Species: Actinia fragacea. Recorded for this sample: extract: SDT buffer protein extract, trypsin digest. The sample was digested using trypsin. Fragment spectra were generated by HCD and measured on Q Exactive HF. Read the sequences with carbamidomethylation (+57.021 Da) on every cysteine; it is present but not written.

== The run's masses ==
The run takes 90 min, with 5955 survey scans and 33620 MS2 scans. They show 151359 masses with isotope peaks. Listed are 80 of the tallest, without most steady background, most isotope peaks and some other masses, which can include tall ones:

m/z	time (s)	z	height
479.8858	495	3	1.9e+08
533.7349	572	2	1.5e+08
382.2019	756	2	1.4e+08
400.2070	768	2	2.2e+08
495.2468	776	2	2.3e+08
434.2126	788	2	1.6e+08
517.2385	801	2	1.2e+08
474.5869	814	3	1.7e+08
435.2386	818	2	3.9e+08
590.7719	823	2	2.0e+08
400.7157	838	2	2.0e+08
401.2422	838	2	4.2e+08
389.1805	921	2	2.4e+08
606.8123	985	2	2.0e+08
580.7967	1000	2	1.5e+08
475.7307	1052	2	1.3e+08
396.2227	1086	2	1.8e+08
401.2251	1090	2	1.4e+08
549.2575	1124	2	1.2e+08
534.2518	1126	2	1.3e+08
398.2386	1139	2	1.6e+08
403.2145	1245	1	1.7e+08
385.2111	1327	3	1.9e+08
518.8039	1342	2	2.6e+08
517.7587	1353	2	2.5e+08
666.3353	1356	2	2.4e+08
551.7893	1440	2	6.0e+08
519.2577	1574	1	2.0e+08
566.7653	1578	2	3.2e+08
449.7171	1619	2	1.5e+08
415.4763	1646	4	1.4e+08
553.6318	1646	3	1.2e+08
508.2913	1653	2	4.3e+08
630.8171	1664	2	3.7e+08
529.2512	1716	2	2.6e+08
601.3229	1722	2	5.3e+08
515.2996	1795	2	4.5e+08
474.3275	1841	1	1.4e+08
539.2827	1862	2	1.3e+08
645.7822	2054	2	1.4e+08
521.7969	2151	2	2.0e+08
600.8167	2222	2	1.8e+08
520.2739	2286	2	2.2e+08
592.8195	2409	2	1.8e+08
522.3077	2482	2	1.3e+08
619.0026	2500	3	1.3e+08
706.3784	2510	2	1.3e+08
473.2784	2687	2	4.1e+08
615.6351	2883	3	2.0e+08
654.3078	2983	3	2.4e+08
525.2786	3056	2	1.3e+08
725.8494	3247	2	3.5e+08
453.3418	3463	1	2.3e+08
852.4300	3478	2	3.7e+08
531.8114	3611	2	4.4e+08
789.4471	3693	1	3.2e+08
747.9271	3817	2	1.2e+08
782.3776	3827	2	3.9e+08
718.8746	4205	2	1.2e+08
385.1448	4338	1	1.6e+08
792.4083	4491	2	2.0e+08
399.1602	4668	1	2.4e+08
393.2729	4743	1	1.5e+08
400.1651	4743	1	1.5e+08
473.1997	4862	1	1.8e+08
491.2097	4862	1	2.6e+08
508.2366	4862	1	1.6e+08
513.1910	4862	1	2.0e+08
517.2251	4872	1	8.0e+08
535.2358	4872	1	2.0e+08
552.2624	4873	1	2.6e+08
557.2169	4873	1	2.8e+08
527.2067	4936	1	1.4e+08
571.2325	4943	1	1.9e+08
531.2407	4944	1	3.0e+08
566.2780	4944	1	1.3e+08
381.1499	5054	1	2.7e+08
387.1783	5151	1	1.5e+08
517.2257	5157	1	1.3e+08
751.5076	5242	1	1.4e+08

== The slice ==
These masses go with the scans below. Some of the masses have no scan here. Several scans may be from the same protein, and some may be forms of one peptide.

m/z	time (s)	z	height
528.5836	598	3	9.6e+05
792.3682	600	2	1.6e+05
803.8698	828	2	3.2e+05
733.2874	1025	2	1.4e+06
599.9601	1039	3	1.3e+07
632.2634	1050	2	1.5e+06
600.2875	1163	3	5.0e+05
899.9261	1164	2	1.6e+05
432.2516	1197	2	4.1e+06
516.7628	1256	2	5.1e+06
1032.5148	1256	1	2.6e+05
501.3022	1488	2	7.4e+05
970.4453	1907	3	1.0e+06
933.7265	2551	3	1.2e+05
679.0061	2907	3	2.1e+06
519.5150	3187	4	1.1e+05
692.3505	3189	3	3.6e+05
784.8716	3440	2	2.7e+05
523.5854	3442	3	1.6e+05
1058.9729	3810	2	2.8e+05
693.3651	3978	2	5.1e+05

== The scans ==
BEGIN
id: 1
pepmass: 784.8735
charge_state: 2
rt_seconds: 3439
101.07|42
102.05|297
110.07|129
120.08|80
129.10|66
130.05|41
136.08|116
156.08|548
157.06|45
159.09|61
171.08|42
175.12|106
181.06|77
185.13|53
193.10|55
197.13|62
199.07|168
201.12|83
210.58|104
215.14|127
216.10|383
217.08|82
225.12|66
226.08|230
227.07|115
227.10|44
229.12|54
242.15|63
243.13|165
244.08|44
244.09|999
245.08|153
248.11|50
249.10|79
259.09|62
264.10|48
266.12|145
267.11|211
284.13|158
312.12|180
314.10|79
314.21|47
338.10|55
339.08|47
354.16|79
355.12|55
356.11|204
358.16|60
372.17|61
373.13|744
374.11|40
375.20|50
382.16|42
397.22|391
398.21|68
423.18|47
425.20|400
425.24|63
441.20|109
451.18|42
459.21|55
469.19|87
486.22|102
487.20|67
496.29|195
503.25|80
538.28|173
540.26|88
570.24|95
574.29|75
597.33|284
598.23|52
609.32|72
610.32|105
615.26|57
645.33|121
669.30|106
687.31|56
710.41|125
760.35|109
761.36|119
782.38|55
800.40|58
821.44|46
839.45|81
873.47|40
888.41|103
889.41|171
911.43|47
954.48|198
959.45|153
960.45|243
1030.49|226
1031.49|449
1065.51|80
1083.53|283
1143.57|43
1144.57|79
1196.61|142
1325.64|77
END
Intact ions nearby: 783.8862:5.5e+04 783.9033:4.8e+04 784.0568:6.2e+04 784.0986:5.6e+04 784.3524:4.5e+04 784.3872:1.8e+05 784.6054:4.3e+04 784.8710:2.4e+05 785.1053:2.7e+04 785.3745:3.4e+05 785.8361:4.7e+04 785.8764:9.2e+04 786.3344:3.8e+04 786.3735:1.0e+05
Fragment matches:
b2 244.09
b3 373.13
y1 156.08
y3 397.22
a2 216.10
E immonium 102.05
y5 597.33
y9 1083.53
b2-H2O 226.08
y2-NH3 267.11
b3-NH3 356.11
y8 954.48
y4 496.29
int. EL 243.13
y2 284.13
int. ED 245.08
y2-H2O 266.12
y10 1196.61
H immonium 110.07
int. LT 215.14
y6 710.41
b2-NH3 227.07
b4 486.22
b4-NH3 469.19
int. TV 201.12
int. ED-CO 217.08
y7 839.45
y9-H2O 1065.51
int. EEL-H2O 354.16
y11 1325.64
int. ELED 487.20
int. EL-H2O 225.12
int. LQ 242.15
int. EE 259.09
int. LT-H2O 197.13
int. EEL 372.17
int. LED 358.16
b5 615.26
int. DELT 459.21
b3-H2O 355.12
b5-NH3 598.23
int. LTV 314.21
y7-H2O 821.44
Q immonium 101.07
int. EDE 374.11
Ranking:
* NEELEDELTVLQH (99%)

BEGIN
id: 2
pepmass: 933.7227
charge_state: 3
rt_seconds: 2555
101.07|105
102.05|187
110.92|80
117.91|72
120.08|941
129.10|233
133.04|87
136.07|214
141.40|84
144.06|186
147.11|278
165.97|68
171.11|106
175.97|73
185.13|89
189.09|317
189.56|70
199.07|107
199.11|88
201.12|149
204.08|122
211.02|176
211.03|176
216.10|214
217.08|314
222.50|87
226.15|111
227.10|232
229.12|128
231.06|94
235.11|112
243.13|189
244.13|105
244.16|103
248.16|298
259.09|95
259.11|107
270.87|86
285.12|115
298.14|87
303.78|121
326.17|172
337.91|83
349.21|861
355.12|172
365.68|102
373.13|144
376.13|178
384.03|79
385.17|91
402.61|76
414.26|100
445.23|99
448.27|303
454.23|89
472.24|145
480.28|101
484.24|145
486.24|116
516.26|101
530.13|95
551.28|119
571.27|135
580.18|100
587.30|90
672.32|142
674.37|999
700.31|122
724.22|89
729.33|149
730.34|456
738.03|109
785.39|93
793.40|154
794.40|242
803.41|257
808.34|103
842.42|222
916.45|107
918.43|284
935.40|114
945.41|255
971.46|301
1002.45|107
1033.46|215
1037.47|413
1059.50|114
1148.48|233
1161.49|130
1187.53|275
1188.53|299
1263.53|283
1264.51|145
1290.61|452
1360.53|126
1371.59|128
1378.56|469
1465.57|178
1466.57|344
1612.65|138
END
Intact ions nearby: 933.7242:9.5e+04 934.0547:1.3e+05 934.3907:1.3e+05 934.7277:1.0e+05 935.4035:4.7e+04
Fragment matches:
y6 674.37
F immonium 120.08
y3 349.21
y12 1378.56
a2 189.09
b2 217.08
y4 448.27
b11+i 1188.53
y2 248.16
y8 918.43
y11 1263.53
y1 147.11
b11 1187.53
y7 803.41
b9 945.41
y10 1148.48
y1-H2O 129.10
int. EP 227.10
y9 1033.46
int. LE 243.13
E immonium 102.05
y13 1465.57
int. PEV 326.17
int. VT 201.12
int. PKEE 484.24
a6 672.32
y14 1612.65
b5 571.27
int. EV 229.12
y12-H2O 1360.53
b6 700.31
int. FS 235.11
int. PK 226.15
b2-H2O 199.07
int. GL 171.11
int. EE 259.09
int. DD 231.06
y7-H2O 785.39
b7-H2O^2 385.17
int. TP 199.11
Ranking:
* DTPKEESTGLEFSDDDDDEPEVTTK (90%)

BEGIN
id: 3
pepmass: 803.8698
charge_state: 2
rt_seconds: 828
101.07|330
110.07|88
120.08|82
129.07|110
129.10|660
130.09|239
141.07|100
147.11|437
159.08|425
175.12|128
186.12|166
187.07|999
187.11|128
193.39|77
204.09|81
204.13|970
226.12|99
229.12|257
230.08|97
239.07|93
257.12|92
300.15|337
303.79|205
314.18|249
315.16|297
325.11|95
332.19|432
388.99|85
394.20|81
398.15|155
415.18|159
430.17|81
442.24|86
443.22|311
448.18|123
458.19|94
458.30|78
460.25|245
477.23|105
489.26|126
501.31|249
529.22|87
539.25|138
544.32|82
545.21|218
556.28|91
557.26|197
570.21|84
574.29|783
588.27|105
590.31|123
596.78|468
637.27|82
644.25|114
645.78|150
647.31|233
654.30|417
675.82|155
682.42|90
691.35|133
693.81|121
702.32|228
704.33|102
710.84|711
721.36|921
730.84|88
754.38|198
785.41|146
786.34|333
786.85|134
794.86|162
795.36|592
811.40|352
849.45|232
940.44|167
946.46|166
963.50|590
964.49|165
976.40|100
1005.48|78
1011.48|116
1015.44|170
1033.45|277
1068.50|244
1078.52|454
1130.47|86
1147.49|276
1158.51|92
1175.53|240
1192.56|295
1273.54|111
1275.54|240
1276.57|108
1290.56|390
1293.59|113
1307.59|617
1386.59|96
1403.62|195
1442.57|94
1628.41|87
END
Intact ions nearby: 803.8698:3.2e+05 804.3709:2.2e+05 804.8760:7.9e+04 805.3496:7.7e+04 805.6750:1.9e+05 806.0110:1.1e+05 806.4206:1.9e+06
Fragment matches:
b2 187.07
y2 204.13
y6 721.36
y5 574.29
y12^2 710.84
y1-H2O 129.10
y11 1307.59
p-NH3^2 795.36
y8 963.50
y10^2 596.78
y9 1078.52
y1 147.11
y3 332.19
a2 159.08
y11^2 654.30
y11-NH3 1290.56
b3 300.15
Q immonium 101.07
y4-NH3 443.22
y3-NH3 315.16
y10 1192.56
b9 1033.45
b10 1147.49
int. ID 229.12
y3-H2O 314.18
y4 460.25
y10-NH3 1175.53
b11 1275.54
y1-NH3 130.09
y7 849.45
y12-NH3^2 702.32
y5-NH3 557.26
b12 1403.62
b9-H2O 1015.44
y2-H2O 186.12
y8-NH3 946.46
p-H2O^2 794.86
b4 415.18
y11-NH3^2 645.78
y2-NH3 187.11
b6 644.25
y10-NH3^2 588.27
y6-NH3 704.33
int. DN 230.08
b12-NH3 1386.59
int. IDND 458.19
int. QQ 257.12
b5 529.22
b10-NH3 1130.47
y4-H2O 442.24
F immonium 120.08
Ranking:
* GEIDNDNKFNQQGK (99%)

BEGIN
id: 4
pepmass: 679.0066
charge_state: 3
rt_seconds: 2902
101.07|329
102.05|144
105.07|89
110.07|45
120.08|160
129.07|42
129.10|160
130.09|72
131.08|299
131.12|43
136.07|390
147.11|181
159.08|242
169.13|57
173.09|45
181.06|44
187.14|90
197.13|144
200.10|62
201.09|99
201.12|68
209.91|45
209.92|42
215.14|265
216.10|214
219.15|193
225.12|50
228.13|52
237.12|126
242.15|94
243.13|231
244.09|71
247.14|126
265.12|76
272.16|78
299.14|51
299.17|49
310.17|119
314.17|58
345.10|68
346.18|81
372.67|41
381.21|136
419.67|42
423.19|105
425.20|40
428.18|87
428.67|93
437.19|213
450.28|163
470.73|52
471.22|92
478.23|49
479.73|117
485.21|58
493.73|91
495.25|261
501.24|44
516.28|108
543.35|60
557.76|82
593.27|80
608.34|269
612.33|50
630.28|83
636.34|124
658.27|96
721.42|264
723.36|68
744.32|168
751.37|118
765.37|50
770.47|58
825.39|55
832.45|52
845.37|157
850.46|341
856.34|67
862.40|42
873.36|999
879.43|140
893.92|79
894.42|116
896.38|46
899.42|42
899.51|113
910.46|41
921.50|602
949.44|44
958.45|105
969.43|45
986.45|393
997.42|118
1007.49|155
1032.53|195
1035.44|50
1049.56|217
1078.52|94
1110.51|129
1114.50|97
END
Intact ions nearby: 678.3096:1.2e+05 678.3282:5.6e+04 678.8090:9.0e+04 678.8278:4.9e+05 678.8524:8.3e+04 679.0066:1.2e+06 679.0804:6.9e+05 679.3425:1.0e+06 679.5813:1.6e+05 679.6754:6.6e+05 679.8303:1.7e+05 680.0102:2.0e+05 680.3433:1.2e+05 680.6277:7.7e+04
Fragment matches:
b7 873.36
y8 921.50
b8 986.45
Y immonium 136.07
y7 850.46
Q immonium 101.07
y5 608.34
int. EL-CO 215.14
y6 721.42
y4 495.25
int. EL 243.13
y9 1049.56
b2 216.10
b7^2 437.19
y9-NH3 1032.53
y1 147.11
b6 744.32
y1-H2O 129.10
a7 845.37
E immonium 102.05
y3 381.21
y2 310.17
y9-H2O^2 516.28
a8 958.45
int. AE 201.09
b9 1114.50
int. LQ 242.15
b7-NH3^2 428.67
b8^2 493.73
b7-H2O^2 428.18
b5 630.28
b9^2 557.76
b10^2 593.27
y1-NH3 130.09
int. EN 244.09
b7-NH3 856.34
int. QA 200.10
b8-NH3^2 485.21
int. AEL 314.17
y7-H2O 832.45
int. LN 228.13
int. EL-H2O 225.12
y4-NH3 478.23
int. LNA 299.17
int. AE-CO 173.09
b8-NH3 969.43
b4 501.24
y15^2 910.46
b6^2 372.67
Ranking:
* SQERENELQAELLNAYK (99%)

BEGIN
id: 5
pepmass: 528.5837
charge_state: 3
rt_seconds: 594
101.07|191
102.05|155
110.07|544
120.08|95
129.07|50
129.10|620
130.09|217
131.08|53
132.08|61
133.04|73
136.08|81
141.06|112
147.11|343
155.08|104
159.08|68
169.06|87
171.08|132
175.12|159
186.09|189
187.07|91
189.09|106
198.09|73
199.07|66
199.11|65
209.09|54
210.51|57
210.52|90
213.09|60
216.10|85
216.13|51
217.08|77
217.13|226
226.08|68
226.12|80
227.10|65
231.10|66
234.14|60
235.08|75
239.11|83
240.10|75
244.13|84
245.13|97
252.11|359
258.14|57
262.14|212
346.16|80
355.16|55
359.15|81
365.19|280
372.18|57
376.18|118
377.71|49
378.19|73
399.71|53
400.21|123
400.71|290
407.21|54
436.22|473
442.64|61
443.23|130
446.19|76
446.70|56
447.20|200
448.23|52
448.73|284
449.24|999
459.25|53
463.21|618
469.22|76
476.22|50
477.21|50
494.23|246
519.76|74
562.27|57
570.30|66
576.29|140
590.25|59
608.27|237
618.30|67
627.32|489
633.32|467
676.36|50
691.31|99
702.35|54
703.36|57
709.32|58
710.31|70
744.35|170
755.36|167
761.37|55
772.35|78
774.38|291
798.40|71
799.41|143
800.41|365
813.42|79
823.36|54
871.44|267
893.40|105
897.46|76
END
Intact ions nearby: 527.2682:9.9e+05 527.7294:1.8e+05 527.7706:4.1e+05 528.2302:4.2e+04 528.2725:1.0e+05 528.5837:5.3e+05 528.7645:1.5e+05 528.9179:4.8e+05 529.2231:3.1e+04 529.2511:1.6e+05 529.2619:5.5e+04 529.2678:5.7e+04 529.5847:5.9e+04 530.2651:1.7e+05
Fragment matches:
y1-H2O 129.10
y4 463.21
H immonium 110.07
y6 633.32
b2 252.11
y1 147.11
b3 365.19
b4 494.23
b5 608.27
y1-NH3 130.09
y2 262.14
Q immonium 101.07
y7-NH3 744.35
E immonium 102.05
y5 576.29
y3 376.18
b6-H2O 691.31
y2-H2O 244.13
y3-NH3 359.15
b6-H2O^2 346.16
y4-NH3 446.19
b2-NH3 235.08
b13-H2O^2 710.31
b6 709.32
y7-H2O^2 372.18
int. GLS 258.14
y7 761.37
b6^2 355.16
b7 823.36
b8^2 476.22
b4-NH3 477.21
Ranking:
* NHLENTNQGLSNDK (99%)

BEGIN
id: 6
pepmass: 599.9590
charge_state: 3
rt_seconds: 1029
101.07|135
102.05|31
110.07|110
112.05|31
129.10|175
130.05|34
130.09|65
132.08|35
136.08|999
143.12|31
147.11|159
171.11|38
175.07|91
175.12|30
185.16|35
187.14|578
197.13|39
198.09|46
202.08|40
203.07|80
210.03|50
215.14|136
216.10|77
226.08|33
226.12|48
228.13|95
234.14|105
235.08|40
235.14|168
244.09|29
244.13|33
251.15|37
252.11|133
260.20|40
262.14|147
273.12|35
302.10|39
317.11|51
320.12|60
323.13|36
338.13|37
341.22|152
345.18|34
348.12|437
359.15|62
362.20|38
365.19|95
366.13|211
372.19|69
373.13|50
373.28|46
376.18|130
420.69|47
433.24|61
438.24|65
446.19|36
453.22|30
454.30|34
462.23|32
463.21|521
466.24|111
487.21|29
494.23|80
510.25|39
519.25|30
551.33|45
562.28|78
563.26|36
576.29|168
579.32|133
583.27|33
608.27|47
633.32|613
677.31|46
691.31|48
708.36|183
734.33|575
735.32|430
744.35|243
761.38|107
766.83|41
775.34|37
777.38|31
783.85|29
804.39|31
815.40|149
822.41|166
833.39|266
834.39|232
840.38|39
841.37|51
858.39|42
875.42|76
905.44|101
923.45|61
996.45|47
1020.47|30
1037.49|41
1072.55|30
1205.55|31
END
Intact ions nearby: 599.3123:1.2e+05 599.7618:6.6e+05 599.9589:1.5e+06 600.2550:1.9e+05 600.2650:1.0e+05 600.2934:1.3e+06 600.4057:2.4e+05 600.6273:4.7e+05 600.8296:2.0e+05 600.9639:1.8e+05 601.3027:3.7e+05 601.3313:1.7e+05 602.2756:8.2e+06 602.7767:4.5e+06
Relative to scan 5, this peptide measures about 214.13 Da heavier. The peaks in common include that scan's y1, y2, y3, y4, y5, y6 and y7. Shifted by that mass: that scan's b2 to 466.24 (b4 here), b3 to 579.32 (b5 here), b4 to 708.36 (b6 here), b5 to 822.41 (b7 here), b6 to 923.45 (b8 here).
Fragment matches:
y6 633.32
a2 187.14
y4 463.21
y7-NH3 744.35
b6 708.36
y1-H2O 129.10
y5 576.29
b7 822.41
y1 147.11
y2 262.14
b2 215.14
Q immonium 101.07
int. NH 252.11
b5 579.32
y3 376.18
b4 466.24
H immonium 110.07
y7 761.38
b8-H2O 905.44
int. IN 228.13
int. INH 365.19
int. NHLE 494.23
int. NT 216.10
y8 875.42
y7-H2O^2 372.19
y1-NH3 130.09
a4 438.24
y3-NH3 359.15
b8 923.45
int. SND 317.11
int. NT-H2O 198.09
a5 551.33
y8-NH3 858.39
b9 1037.49
int. SN 202.08
b9-H2O^2 510.25
b2-H2O 197.13
int. GL 171.11
int. HL 251.15
y4-NH3 446.19
y2-H2O 244.13
b10^2 583.27
int. EN-H2O 226.08
b8^2 462.23
E immonium 102.05
int. GL-CO 143.12
b11-NH3 1205.55
b7-H2O 804.39
b8-H2O^2 453.22
b9^2 519.25
b9-NH3 1020.47
y14-NH3^2 783.85
int. EN 244.09
Ranking:
* TINHLENTNQGLSNDK (99%)

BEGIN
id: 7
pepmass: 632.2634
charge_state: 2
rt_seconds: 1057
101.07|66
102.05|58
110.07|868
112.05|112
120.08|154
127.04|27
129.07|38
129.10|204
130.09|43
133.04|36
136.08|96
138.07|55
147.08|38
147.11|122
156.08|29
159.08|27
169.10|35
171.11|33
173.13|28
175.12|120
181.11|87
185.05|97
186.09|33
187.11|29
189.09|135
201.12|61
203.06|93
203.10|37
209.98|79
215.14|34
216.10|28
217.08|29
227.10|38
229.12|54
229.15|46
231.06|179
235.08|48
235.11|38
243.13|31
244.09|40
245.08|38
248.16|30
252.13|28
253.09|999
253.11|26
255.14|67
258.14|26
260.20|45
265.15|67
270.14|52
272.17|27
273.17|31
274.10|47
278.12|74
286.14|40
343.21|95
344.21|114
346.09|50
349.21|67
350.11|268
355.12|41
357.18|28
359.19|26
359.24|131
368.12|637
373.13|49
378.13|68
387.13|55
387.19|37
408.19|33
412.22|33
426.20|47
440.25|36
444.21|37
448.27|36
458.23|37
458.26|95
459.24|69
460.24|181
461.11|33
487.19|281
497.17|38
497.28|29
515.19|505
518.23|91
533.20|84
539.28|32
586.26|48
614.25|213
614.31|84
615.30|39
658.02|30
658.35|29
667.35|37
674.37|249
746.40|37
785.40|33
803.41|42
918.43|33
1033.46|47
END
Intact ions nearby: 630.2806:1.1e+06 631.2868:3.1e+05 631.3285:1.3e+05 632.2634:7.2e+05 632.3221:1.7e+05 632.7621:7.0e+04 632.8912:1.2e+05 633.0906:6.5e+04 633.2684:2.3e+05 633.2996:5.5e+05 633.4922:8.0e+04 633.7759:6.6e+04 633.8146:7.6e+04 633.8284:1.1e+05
Compared with scan 2, the neutral mass is about 1535.63 Da lighter. The peaks in common include scan 2's y1, y2, y3, y4, y6, y7, y8 and y9.
Fragment matches:
y6 674.37
y1-H2O 129.10
b2 231.06
y1 147.11
a2 203.06
y3 349.21
E immonium 102.05
b3 346.09
y9 1033.46
y1-NH3 130.09
y7 803.41
y4 448.27
y8 918.43
b4 461.11
y7-H2O 785.40
y2 248.16
Ranking:
* DDDDEPEVTTK (90%)

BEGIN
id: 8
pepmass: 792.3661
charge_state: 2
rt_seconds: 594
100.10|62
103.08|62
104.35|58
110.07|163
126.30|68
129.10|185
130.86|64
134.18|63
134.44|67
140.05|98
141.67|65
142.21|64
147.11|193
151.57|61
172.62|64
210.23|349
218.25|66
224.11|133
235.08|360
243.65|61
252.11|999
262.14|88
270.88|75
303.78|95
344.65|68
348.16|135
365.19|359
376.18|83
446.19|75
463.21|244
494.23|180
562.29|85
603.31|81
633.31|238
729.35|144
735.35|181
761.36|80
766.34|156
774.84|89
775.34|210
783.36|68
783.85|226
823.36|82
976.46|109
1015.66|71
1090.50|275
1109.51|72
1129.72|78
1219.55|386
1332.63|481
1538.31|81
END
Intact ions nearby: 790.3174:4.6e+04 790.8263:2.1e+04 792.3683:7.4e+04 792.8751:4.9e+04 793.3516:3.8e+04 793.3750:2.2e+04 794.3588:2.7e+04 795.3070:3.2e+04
The same neutral mass as scan 5, at another charge and at about the same time. Recurring here: that scan's b4, b7, y1, y2, y3, y4, y6 and y7.
Fragment matches:
b2 252.11
y12 1332.63
y11 1219.55
b2-NH3 235.08
b3 365.19
y10 1090.50
y4 463.21
y6 633.31
p-NH3^2 783.85
y1 147.11
y1-H2O 129.10
y13^2 735.35
b4 494.23
H immonium 110.07
b3-NH3 348.16
a2 224.11
y9 976.46
y2 262.14
y3 376.18
b7 823.36
y7 761.36
y4-NH3 446.19
p-H2O^2 783.36
Ranking:
* NHLENTNQGLSNDK (90%)

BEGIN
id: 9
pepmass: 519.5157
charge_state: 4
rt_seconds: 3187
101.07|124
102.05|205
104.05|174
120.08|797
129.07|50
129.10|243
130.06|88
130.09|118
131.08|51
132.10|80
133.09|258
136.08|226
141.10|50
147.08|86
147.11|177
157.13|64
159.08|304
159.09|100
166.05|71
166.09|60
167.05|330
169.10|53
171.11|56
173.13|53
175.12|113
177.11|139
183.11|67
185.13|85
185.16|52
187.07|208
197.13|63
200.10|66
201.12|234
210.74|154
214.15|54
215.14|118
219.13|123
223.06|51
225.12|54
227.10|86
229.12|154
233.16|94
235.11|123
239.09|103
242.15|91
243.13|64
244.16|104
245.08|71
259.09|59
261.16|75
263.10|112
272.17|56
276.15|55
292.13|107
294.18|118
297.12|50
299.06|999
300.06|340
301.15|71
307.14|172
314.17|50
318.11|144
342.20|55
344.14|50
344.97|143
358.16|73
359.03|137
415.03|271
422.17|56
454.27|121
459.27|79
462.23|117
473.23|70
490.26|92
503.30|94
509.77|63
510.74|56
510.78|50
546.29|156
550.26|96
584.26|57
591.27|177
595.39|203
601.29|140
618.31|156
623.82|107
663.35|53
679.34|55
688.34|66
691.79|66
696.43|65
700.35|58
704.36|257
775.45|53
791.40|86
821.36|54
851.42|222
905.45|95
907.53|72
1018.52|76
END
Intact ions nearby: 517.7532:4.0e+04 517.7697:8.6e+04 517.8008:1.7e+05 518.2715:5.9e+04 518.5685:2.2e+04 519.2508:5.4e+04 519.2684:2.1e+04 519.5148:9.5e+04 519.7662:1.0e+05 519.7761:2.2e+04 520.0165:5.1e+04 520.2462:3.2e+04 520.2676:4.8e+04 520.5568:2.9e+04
Fragment matches:
y1-H2O 129.10
E immonium 102.05
y1 147.11
y2 307.14
b6 601.29
Q immonium 101.07
y1-NH3 130.09
y10^2 623.82
y4 550.26
y7 905.45
y6 791.40
y8 1018.52
b6^2 301.15
b5 473.23
y11^2 688.34
y8^2 509.77
b7 700.35
b6-NH3 584.26
y3 422.17
y11-H2O^2 679.34
y5 663.35
Ranking:
* SKADAQVEDLLNQLKDCK (90%)

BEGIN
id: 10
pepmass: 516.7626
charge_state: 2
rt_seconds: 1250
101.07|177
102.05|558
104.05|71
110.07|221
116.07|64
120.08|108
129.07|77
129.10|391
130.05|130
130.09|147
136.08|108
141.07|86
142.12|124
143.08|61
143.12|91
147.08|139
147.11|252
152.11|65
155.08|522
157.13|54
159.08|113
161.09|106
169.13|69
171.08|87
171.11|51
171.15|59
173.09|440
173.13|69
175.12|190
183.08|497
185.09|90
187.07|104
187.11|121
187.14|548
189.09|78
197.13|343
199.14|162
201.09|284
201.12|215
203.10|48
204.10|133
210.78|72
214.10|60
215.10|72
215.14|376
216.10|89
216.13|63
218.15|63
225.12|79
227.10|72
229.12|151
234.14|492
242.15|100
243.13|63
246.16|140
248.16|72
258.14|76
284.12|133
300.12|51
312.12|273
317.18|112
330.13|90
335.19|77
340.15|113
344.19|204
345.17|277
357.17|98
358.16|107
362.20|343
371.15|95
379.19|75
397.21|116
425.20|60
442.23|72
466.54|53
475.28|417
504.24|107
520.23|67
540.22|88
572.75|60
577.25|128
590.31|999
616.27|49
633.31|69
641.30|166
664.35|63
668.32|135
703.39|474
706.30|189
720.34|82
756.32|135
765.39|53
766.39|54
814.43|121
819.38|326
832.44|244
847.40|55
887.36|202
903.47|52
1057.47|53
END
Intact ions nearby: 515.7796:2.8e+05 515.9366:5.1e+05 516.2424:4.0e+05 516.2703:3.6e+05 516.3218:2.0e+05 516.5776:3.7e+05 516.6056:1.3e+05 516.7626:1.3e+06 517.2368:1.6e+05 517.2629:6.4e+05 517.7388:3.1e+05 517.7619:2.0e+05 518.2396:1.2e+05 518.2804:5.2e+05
Fragment matches:
y5 590.31
a1 102.05
b2-H2O 183.08
y2 234.14
y6 703.39
a2 173.09
y4 475.28
y1-H2O 129.10
y3 362.20
b2 201.09
y3-NH3 345.17
b3-H2O 312.12
y1 147.11
y7 832.44
y3-H2O 344.19
Q immonium 101.07
y1-NH3 130.09
y7-H2O 814.43
int. EID-H2O 340.15
int. EID 358.16
int. DIQ 357.17
b3 330.13
b5-H2O 540.22
y2-H2O 216.13
b4-H2O 425.20
y8 903.47
Ranking:
* EAEIDIQSK (99%)

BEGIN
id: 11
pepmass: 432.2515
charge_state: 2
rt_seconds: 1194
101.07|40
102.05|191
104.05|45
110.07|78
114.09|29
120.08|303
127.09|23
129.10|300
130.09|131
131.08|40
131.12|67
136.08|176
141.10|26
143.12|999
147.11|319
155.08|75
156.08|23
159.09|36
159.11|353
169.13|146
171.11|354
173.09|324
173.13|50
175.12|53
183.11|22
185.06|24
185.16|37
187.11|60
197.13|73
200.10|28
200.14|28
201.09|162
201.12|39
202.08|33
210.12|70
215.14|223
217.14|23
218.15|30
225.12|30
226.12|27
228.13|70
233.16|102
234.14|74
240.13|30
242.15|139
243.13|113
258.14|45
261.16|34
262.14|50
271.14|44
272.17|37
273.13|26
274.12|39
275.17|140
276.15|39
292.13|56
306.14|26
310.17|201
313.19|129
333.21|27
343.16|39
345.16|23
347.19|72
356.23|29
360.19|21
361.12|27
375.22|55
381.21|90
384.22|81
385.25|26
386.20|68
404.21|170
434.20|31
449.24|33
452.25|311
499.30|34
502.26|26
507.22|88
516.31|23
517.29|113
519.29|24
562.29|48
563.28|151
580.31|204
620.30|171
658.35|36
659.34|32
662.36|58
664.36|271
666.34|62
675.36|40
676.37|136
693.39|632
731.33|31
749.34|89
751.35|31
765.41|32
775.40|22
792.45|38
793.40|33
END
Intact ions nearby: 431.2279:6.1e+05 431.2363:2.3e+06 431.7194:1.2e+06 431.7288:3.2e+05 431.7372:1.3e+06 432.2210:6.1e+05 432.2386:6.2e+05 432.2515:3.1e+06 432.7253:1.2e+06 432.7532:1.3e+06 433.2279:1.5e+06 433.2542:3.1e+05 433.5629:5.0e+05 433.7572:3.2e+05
Fragment matches:
a2 143.12
y6 693.39
b2 171.11
y1 147.11
y4 452.25
y1-H2O 129.10
y5 580.31
y2 310.17
Y immonium 136.08
y5-NH3 563.28
y6-NH3 676.37
y1-NH3 130.09
int. LQA 313.19
y3 381.21
int. LQAA 384.22
int. QAA 271.14
Q immonium 101.07
y7 792.45
int. QAAY 434.20
int. AAY 306.14
Ranking:
* AVLQAAYK (99%)

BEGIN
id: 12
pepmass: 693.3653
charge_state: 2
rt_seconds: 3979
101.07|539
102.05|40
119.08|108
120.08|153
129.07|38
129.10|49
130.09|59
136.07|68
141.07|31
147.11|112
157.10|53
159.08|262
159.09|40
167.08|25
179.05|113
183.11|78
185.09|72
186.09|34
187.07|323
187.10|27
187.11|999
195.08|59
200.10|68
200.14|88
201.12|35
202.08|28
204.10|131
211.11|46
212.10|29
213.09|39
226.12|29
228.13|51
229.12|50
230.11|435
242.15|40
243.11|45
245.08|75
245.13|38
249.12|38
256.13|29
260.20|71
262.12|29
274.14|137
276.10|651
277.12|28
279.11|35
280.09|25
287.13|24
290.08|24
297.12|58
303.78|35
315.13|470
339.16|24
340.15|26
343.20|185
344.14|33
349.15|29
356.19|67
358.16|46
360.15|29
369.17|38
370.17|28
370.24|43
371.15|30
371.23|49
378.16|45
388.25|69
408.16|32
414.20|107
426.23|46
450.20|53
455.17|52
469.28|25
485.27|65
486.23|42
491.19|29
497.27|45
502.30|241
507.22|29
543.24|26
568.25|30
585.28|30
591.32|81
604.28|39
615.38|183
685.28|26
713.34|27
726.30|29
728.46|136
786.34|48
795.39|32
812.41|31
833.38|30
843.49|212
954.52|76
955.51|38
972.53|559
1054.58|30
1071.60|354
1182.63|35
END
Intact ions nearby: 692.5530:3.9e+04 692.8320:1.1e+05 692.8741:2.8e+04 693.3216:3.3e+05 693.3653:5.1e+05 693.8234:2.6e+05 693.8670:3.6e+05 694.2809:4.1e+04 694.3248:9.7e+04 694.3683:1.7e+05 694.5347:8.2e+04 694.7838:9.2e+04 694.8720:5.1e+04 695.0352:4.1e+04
Fragment matches:
y8 972.53
Q immonium 101.07
b3 315.13
y9 1071.60
b2 187.07
a2 159.08
y4 502.30
y7 843.49
y5 615.38
y6 728.46
y1 147.11
b4 414.20
y10-H2O^2 591.32
y8-H2O 954.52
y2 260.20
y3 388.25
int. LNQ 356.19
y4-NH3 485.27
y1-NH3 130.09
b3-H2O 297.12
y3-NH3 371.23
y1-H2O 129.10
int. EDL 358.16
y3-H2O 370.24
E immonium 102.05
y8-NH3 955.51
y10-NH3 1182.63
int. VED 344.14
y9-NH3 1054.58
b5 543.24
int. EDL-H2O 340.15
int. LLNQ 469.28
a3 287.13
Ranking:
* DAQVEDLLNQLK (99%)

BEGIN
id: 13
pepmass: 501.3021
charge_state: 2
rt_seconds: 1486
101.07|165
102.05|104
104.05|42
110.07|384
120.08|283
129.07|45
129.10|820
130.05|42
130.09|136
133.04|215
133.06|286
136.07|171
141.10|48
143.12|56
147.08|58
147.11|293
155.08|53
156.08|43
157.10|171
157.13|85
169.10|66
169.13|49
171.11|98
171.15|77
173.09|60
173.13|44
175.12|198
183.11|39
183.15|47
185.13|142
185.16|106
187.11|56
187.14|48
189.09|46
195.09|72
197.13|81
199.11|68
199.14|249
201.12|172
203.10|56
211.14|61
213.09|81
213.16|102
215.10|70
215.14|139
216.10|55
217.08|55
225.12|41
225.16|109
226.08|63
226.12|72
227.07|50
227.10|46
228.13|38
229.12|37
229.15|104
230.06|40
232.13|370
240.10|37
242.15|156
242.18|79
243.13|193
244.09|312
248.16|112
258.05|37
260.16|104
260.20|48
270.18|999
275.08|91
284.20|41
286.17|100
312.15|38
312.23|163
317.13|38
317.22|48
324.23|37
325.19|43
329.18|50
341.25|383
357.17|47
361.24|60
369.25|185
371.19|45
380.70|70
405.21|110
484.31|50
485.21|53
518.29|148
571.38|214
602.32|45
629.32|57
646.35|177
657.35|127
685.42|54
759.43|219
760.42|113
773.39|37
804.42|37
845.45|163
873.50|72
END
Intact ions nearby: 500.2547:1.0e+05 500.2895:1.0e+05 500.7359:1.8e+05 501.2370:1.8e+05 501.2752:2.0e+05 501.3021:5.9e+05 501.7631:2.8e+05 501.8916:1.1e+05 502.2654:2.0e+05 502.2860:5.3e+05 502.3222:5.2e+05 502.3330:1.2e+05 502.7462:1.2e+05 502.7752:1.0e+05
Fragment matches:
y1 175.12
y4 518.29
y6 760.42
b2-NH3 225.16
E immonium 102.05
b2 242.18
y7 873.50
y5-H2O 629.32
b4 484.31
Ranking:
* KLIEELTR (25%)
* KIEIETLR (20%)
* anything else (55%)

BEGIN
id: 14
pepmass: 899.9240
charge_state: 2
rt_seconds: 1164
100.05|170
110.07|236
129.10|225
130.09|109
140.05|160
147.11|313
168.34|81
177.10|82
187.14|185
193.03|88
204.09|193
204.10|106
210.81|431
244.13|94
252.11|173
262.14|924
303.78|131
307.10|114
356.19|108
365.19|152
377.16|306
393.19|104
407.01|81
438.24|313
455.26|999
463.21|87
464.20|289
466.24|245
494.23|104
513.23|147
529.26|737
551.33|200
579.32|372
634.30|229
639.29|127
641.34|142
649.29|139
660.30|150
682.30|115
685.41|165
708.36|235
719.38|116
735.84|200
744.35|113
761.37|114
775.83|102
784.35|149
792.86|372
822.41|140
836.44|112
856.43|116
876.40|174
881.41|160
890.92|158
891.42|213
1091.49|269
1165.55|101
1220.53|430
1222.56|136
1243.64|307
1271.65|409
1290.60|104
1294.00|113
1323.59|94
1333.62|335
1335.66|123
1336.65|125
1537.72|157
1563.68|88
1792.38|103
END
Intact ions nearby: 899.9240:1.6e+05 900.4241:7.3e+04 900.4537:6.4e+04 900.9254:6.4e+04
Against scan 6, the neutral mass is about 0.98 Da heavier. Shared peaks include scan 6's b4, b5, b6, b7, y1 and y2. Shifted by that mass: that scan's y3 to 377.16, y4 to 464.20, y6 to 634.30, y8 to 876.40.
Fragment matches:
y2 262.14
y11 1220.53
y14^2 792.86
b5 579.32
y12 1333.62
y1 147.11
a4 438.24
y3 377.16
y4 464.20
y10 1091.49
b4 466.24
H immonium 110.07
b6 708.36
y6 634.30
y1-H2O 129.10
p-NH3^2 891.42
y13^2 735.84
a5 551.33
a2 187.14
y8 876.40
int. NH 252.11
p-H2O^2 890.92
b14 1537.72
int. INH 365.19
y14-NH3^2 784.35
b7 822.41
b11 1222.56
b12+i 1336.65
b12 1335.66
y7-H2O 744.35
y1-NH3 130.09
int. NHLE 494.23
b10 1165.55
y2-H2O 244.13
Ranking:
* TINHLENTNQGLSN[+0.9840]DK (99%)

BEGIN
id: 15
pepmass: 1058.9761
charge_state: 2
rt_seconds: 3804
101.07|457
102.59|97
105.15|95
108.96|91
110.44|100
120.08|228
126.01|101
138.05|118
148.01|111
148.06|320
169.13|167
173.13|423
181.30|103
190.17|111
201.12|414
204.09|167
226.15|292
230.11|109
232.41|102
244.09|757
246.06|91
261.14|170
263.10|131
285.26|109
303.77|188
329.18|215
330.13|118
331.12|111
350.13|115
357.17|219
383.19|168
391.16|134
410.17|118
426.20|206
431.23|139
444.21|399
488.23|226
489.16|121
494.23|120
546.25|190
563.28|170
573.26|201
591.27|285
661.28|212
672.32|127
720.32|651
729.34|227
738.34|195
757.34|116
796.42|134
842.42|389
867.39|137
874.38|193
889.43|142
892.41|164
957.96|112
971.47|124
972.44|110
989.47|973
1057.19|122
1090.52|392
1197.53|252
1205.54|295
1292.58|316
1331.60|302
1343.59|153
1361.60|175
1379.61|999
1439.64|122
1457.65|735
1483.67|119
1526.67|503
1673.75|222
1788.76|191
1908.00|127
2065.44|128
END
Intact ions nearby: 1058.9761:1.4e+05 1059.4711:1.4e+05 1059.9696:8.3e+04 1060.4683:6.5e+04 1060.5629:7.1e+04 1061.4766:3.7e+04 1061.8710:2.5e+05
Fragment matches:
y13 1379.61
y9 989.47
int. QD 244.09
y14 1526.67
Q immonium 101.07
a2 173.13
b2 201.12
b4 444.21
y10 1090.52
y1 148.06
y12 1292.58
y11 1205.54
int. PK 226.15
b5 591.27
F immonium 120.08
y5-H2O 488.23
y15 1673.75
int. LQD 357.17
b3 329.18
b4-H2O 426.20
b5-H2O 573.26
b6 738.34
y16 1788.76
y13-H2O 1361.60
y2 261.14
a5 563.28
int. QDF 391.16
int. DF 263.10
int. PKEEST 672.32
y9-H2O 971.47
int. DFF 410.17
y9-NH3 972.44
Ranking:
* SLQDFFSSDTPKEESTGLE (99%)

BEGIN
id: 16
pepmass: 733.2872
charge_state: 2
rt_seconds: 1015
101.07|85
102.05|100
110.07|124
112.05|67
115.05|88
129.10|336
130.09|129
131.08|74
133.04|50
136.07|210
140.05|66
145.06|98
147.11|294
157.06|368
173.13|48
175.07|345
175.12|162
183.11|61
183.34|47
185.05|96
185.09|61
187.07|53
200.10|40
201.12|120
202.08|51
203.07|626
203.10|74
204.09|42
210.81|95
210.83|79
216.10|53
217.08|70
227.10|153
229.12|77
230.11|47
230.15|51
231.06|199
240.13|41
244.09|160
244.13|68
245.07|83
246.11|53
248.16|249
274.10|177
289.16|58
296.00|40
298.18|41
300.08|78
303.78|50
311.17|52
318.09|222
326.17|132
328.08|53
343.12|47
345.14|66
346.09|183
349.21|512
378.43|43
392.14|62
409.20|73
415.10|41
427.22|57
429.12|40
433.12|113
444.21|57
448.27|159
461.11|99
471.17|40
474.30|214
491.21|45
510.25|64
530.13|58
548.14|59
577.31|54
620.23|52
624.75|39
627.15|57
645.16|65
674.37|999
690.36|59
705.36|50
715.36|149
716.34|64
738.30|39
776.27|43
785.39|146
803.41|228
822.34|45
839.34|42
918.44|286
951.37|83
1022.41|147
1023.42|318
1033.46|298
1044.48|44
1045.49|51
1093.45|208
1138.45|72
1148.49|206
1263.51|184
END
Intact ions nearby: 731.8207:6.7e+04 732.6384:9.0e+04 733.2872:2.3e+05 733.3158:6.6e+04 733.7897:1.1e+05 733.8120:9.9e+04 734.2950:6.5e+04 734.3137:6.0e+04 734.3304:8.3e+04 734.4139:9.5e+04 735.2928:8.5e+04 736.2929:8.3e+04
Compared with scan 7, this peptide measures about 202.05 Da heavier. Shared peaks include scan 7's y1, y2, y3, y4, y6, y7, y8 and y9. Moved by the same mass: scan 7's b2 to 433.12 (b4 here), b3 to 548.14 (b5 here).
Fragment matches:
y6 674.37
b2 203.07
y3 349.21
a2 175.07
y1-H2O 129.10
y9 1033.46
y1 147.11
y8 918.44
y2 248.16
y7 803.41
b3 318.09
y10 1148.49
int. DD 231.06
y11 1263.51
int. DDD 346.09
y4 448.27
int. EP 227.10
y7-H2O 785.39
int. PEV 326.17
y1-NH3 130.09
int. VT 201.12
b4 433.12
E immonium 102.05
int. DDDD 461.11
b2-H2O 185.05
int. DE 245.07
b3-H2O 300.08
int. EV 229.12
int. TT 203.10
int. DE-CO 217.08
b6-H2O 645.16
int. TT-H2O 185.09
int. VT-H2O 183.11
b5 548.14
b5-H2O 530.13
int. PEVT 427.22
y5 577.31
y2-H2O 230.15
int. VT-CO 173.13
b4-H2O 415.10
int. DEPE 471.17
Ranking:
* SDDDDDEPEVTTK (90%)

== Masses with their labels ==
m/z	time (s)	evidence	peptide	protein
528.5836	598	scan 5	NHLENTNQGLSNDK	Major antigen-like (A0A6P8ILG1)
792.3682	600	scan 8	NHLENTNQGLSNDK	Major antigen-like (A0A6P8ILG1)
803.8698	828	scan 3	GEIDNDNKFNQQGK	Major antigen-like (A0A6P8ILG1)
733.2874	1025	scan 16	SDDDDDEPEVTTK	Major antigen-like (A0A6P8ILG1)
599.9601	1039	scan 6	TINHLENTNQGLSNDK	Major antigen-like (A0A6P8ILG1)
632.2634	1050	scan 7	DDDDEPEVTTK	Major antigen-like (A0A6P8ILG1)
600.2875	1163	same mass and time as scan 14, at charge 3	TINHLENTNQGLSN[+0.9840]DK	Major antigen-like (A0A6P8ILG1)
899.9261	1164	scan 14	TINHLENTNQGLSN[+0.9840]DK	Major antigen-like (A0A6P8ILG1)
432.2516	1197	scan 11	AVLQAAYK	Major antigen-like (A0A6P8ILG1)
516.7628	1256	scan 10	EAEIDIQSK	Major antigen-like (A0A6P8ILG1)
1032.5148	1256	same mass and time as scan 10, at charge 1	EAEIDIQSK	Major antigen-like (A0A6P8ILG1)
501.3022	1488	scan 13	KLIEELTR (only a guess)	-
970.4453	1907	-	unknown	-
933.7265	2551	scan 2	DTPKEESTGLEFSDDDDDEPEVTTK	Major antigen-like (A0A6P8ILG1)
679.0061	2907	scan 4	SQERENELQAELLNAYK	Major antigen-like (A0A6P8ILG1)
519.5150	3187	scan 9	SKADAQVEDLLNQLKDCK	Major antigen-like (A0A6P8ILG1)
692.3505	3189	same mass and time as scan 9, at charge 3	SKADAQVEDLLNQLKDCK	Major antigen-like (A0A6P8ILG1)
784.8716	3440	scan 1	NEELEDELTVLQH	Major antigen-like (A0A6P8ILG1)
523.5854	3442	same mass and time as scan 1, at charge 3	NEELEDELTVLQH	Major antigen-like (A0A6P8ILG1)
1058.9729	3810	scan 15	SLQDFFSSDTPKEESTGLE	Major antigen-like (A0A6P8ILG1)
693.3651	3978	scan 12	DAQVEDLLNQLK	Major antigen-like (A0A6P8ILG1)

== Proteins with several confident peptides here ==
- Scans 1, 2, 3, 4, 5, 6, 7, 8, 9, 10, 11, 12, 14, 15 and 16: 13 peptides of Major antigen-like (LOC116302485, A0A6P8ILG1, Actinia tenebrosa). These scans cover residues 2460-2475, 2521-2529, 2542-2549, 2551-2567, 2625-2637, 2640-2653, 2693-2710 and 2791-2823 of its 2835 residues.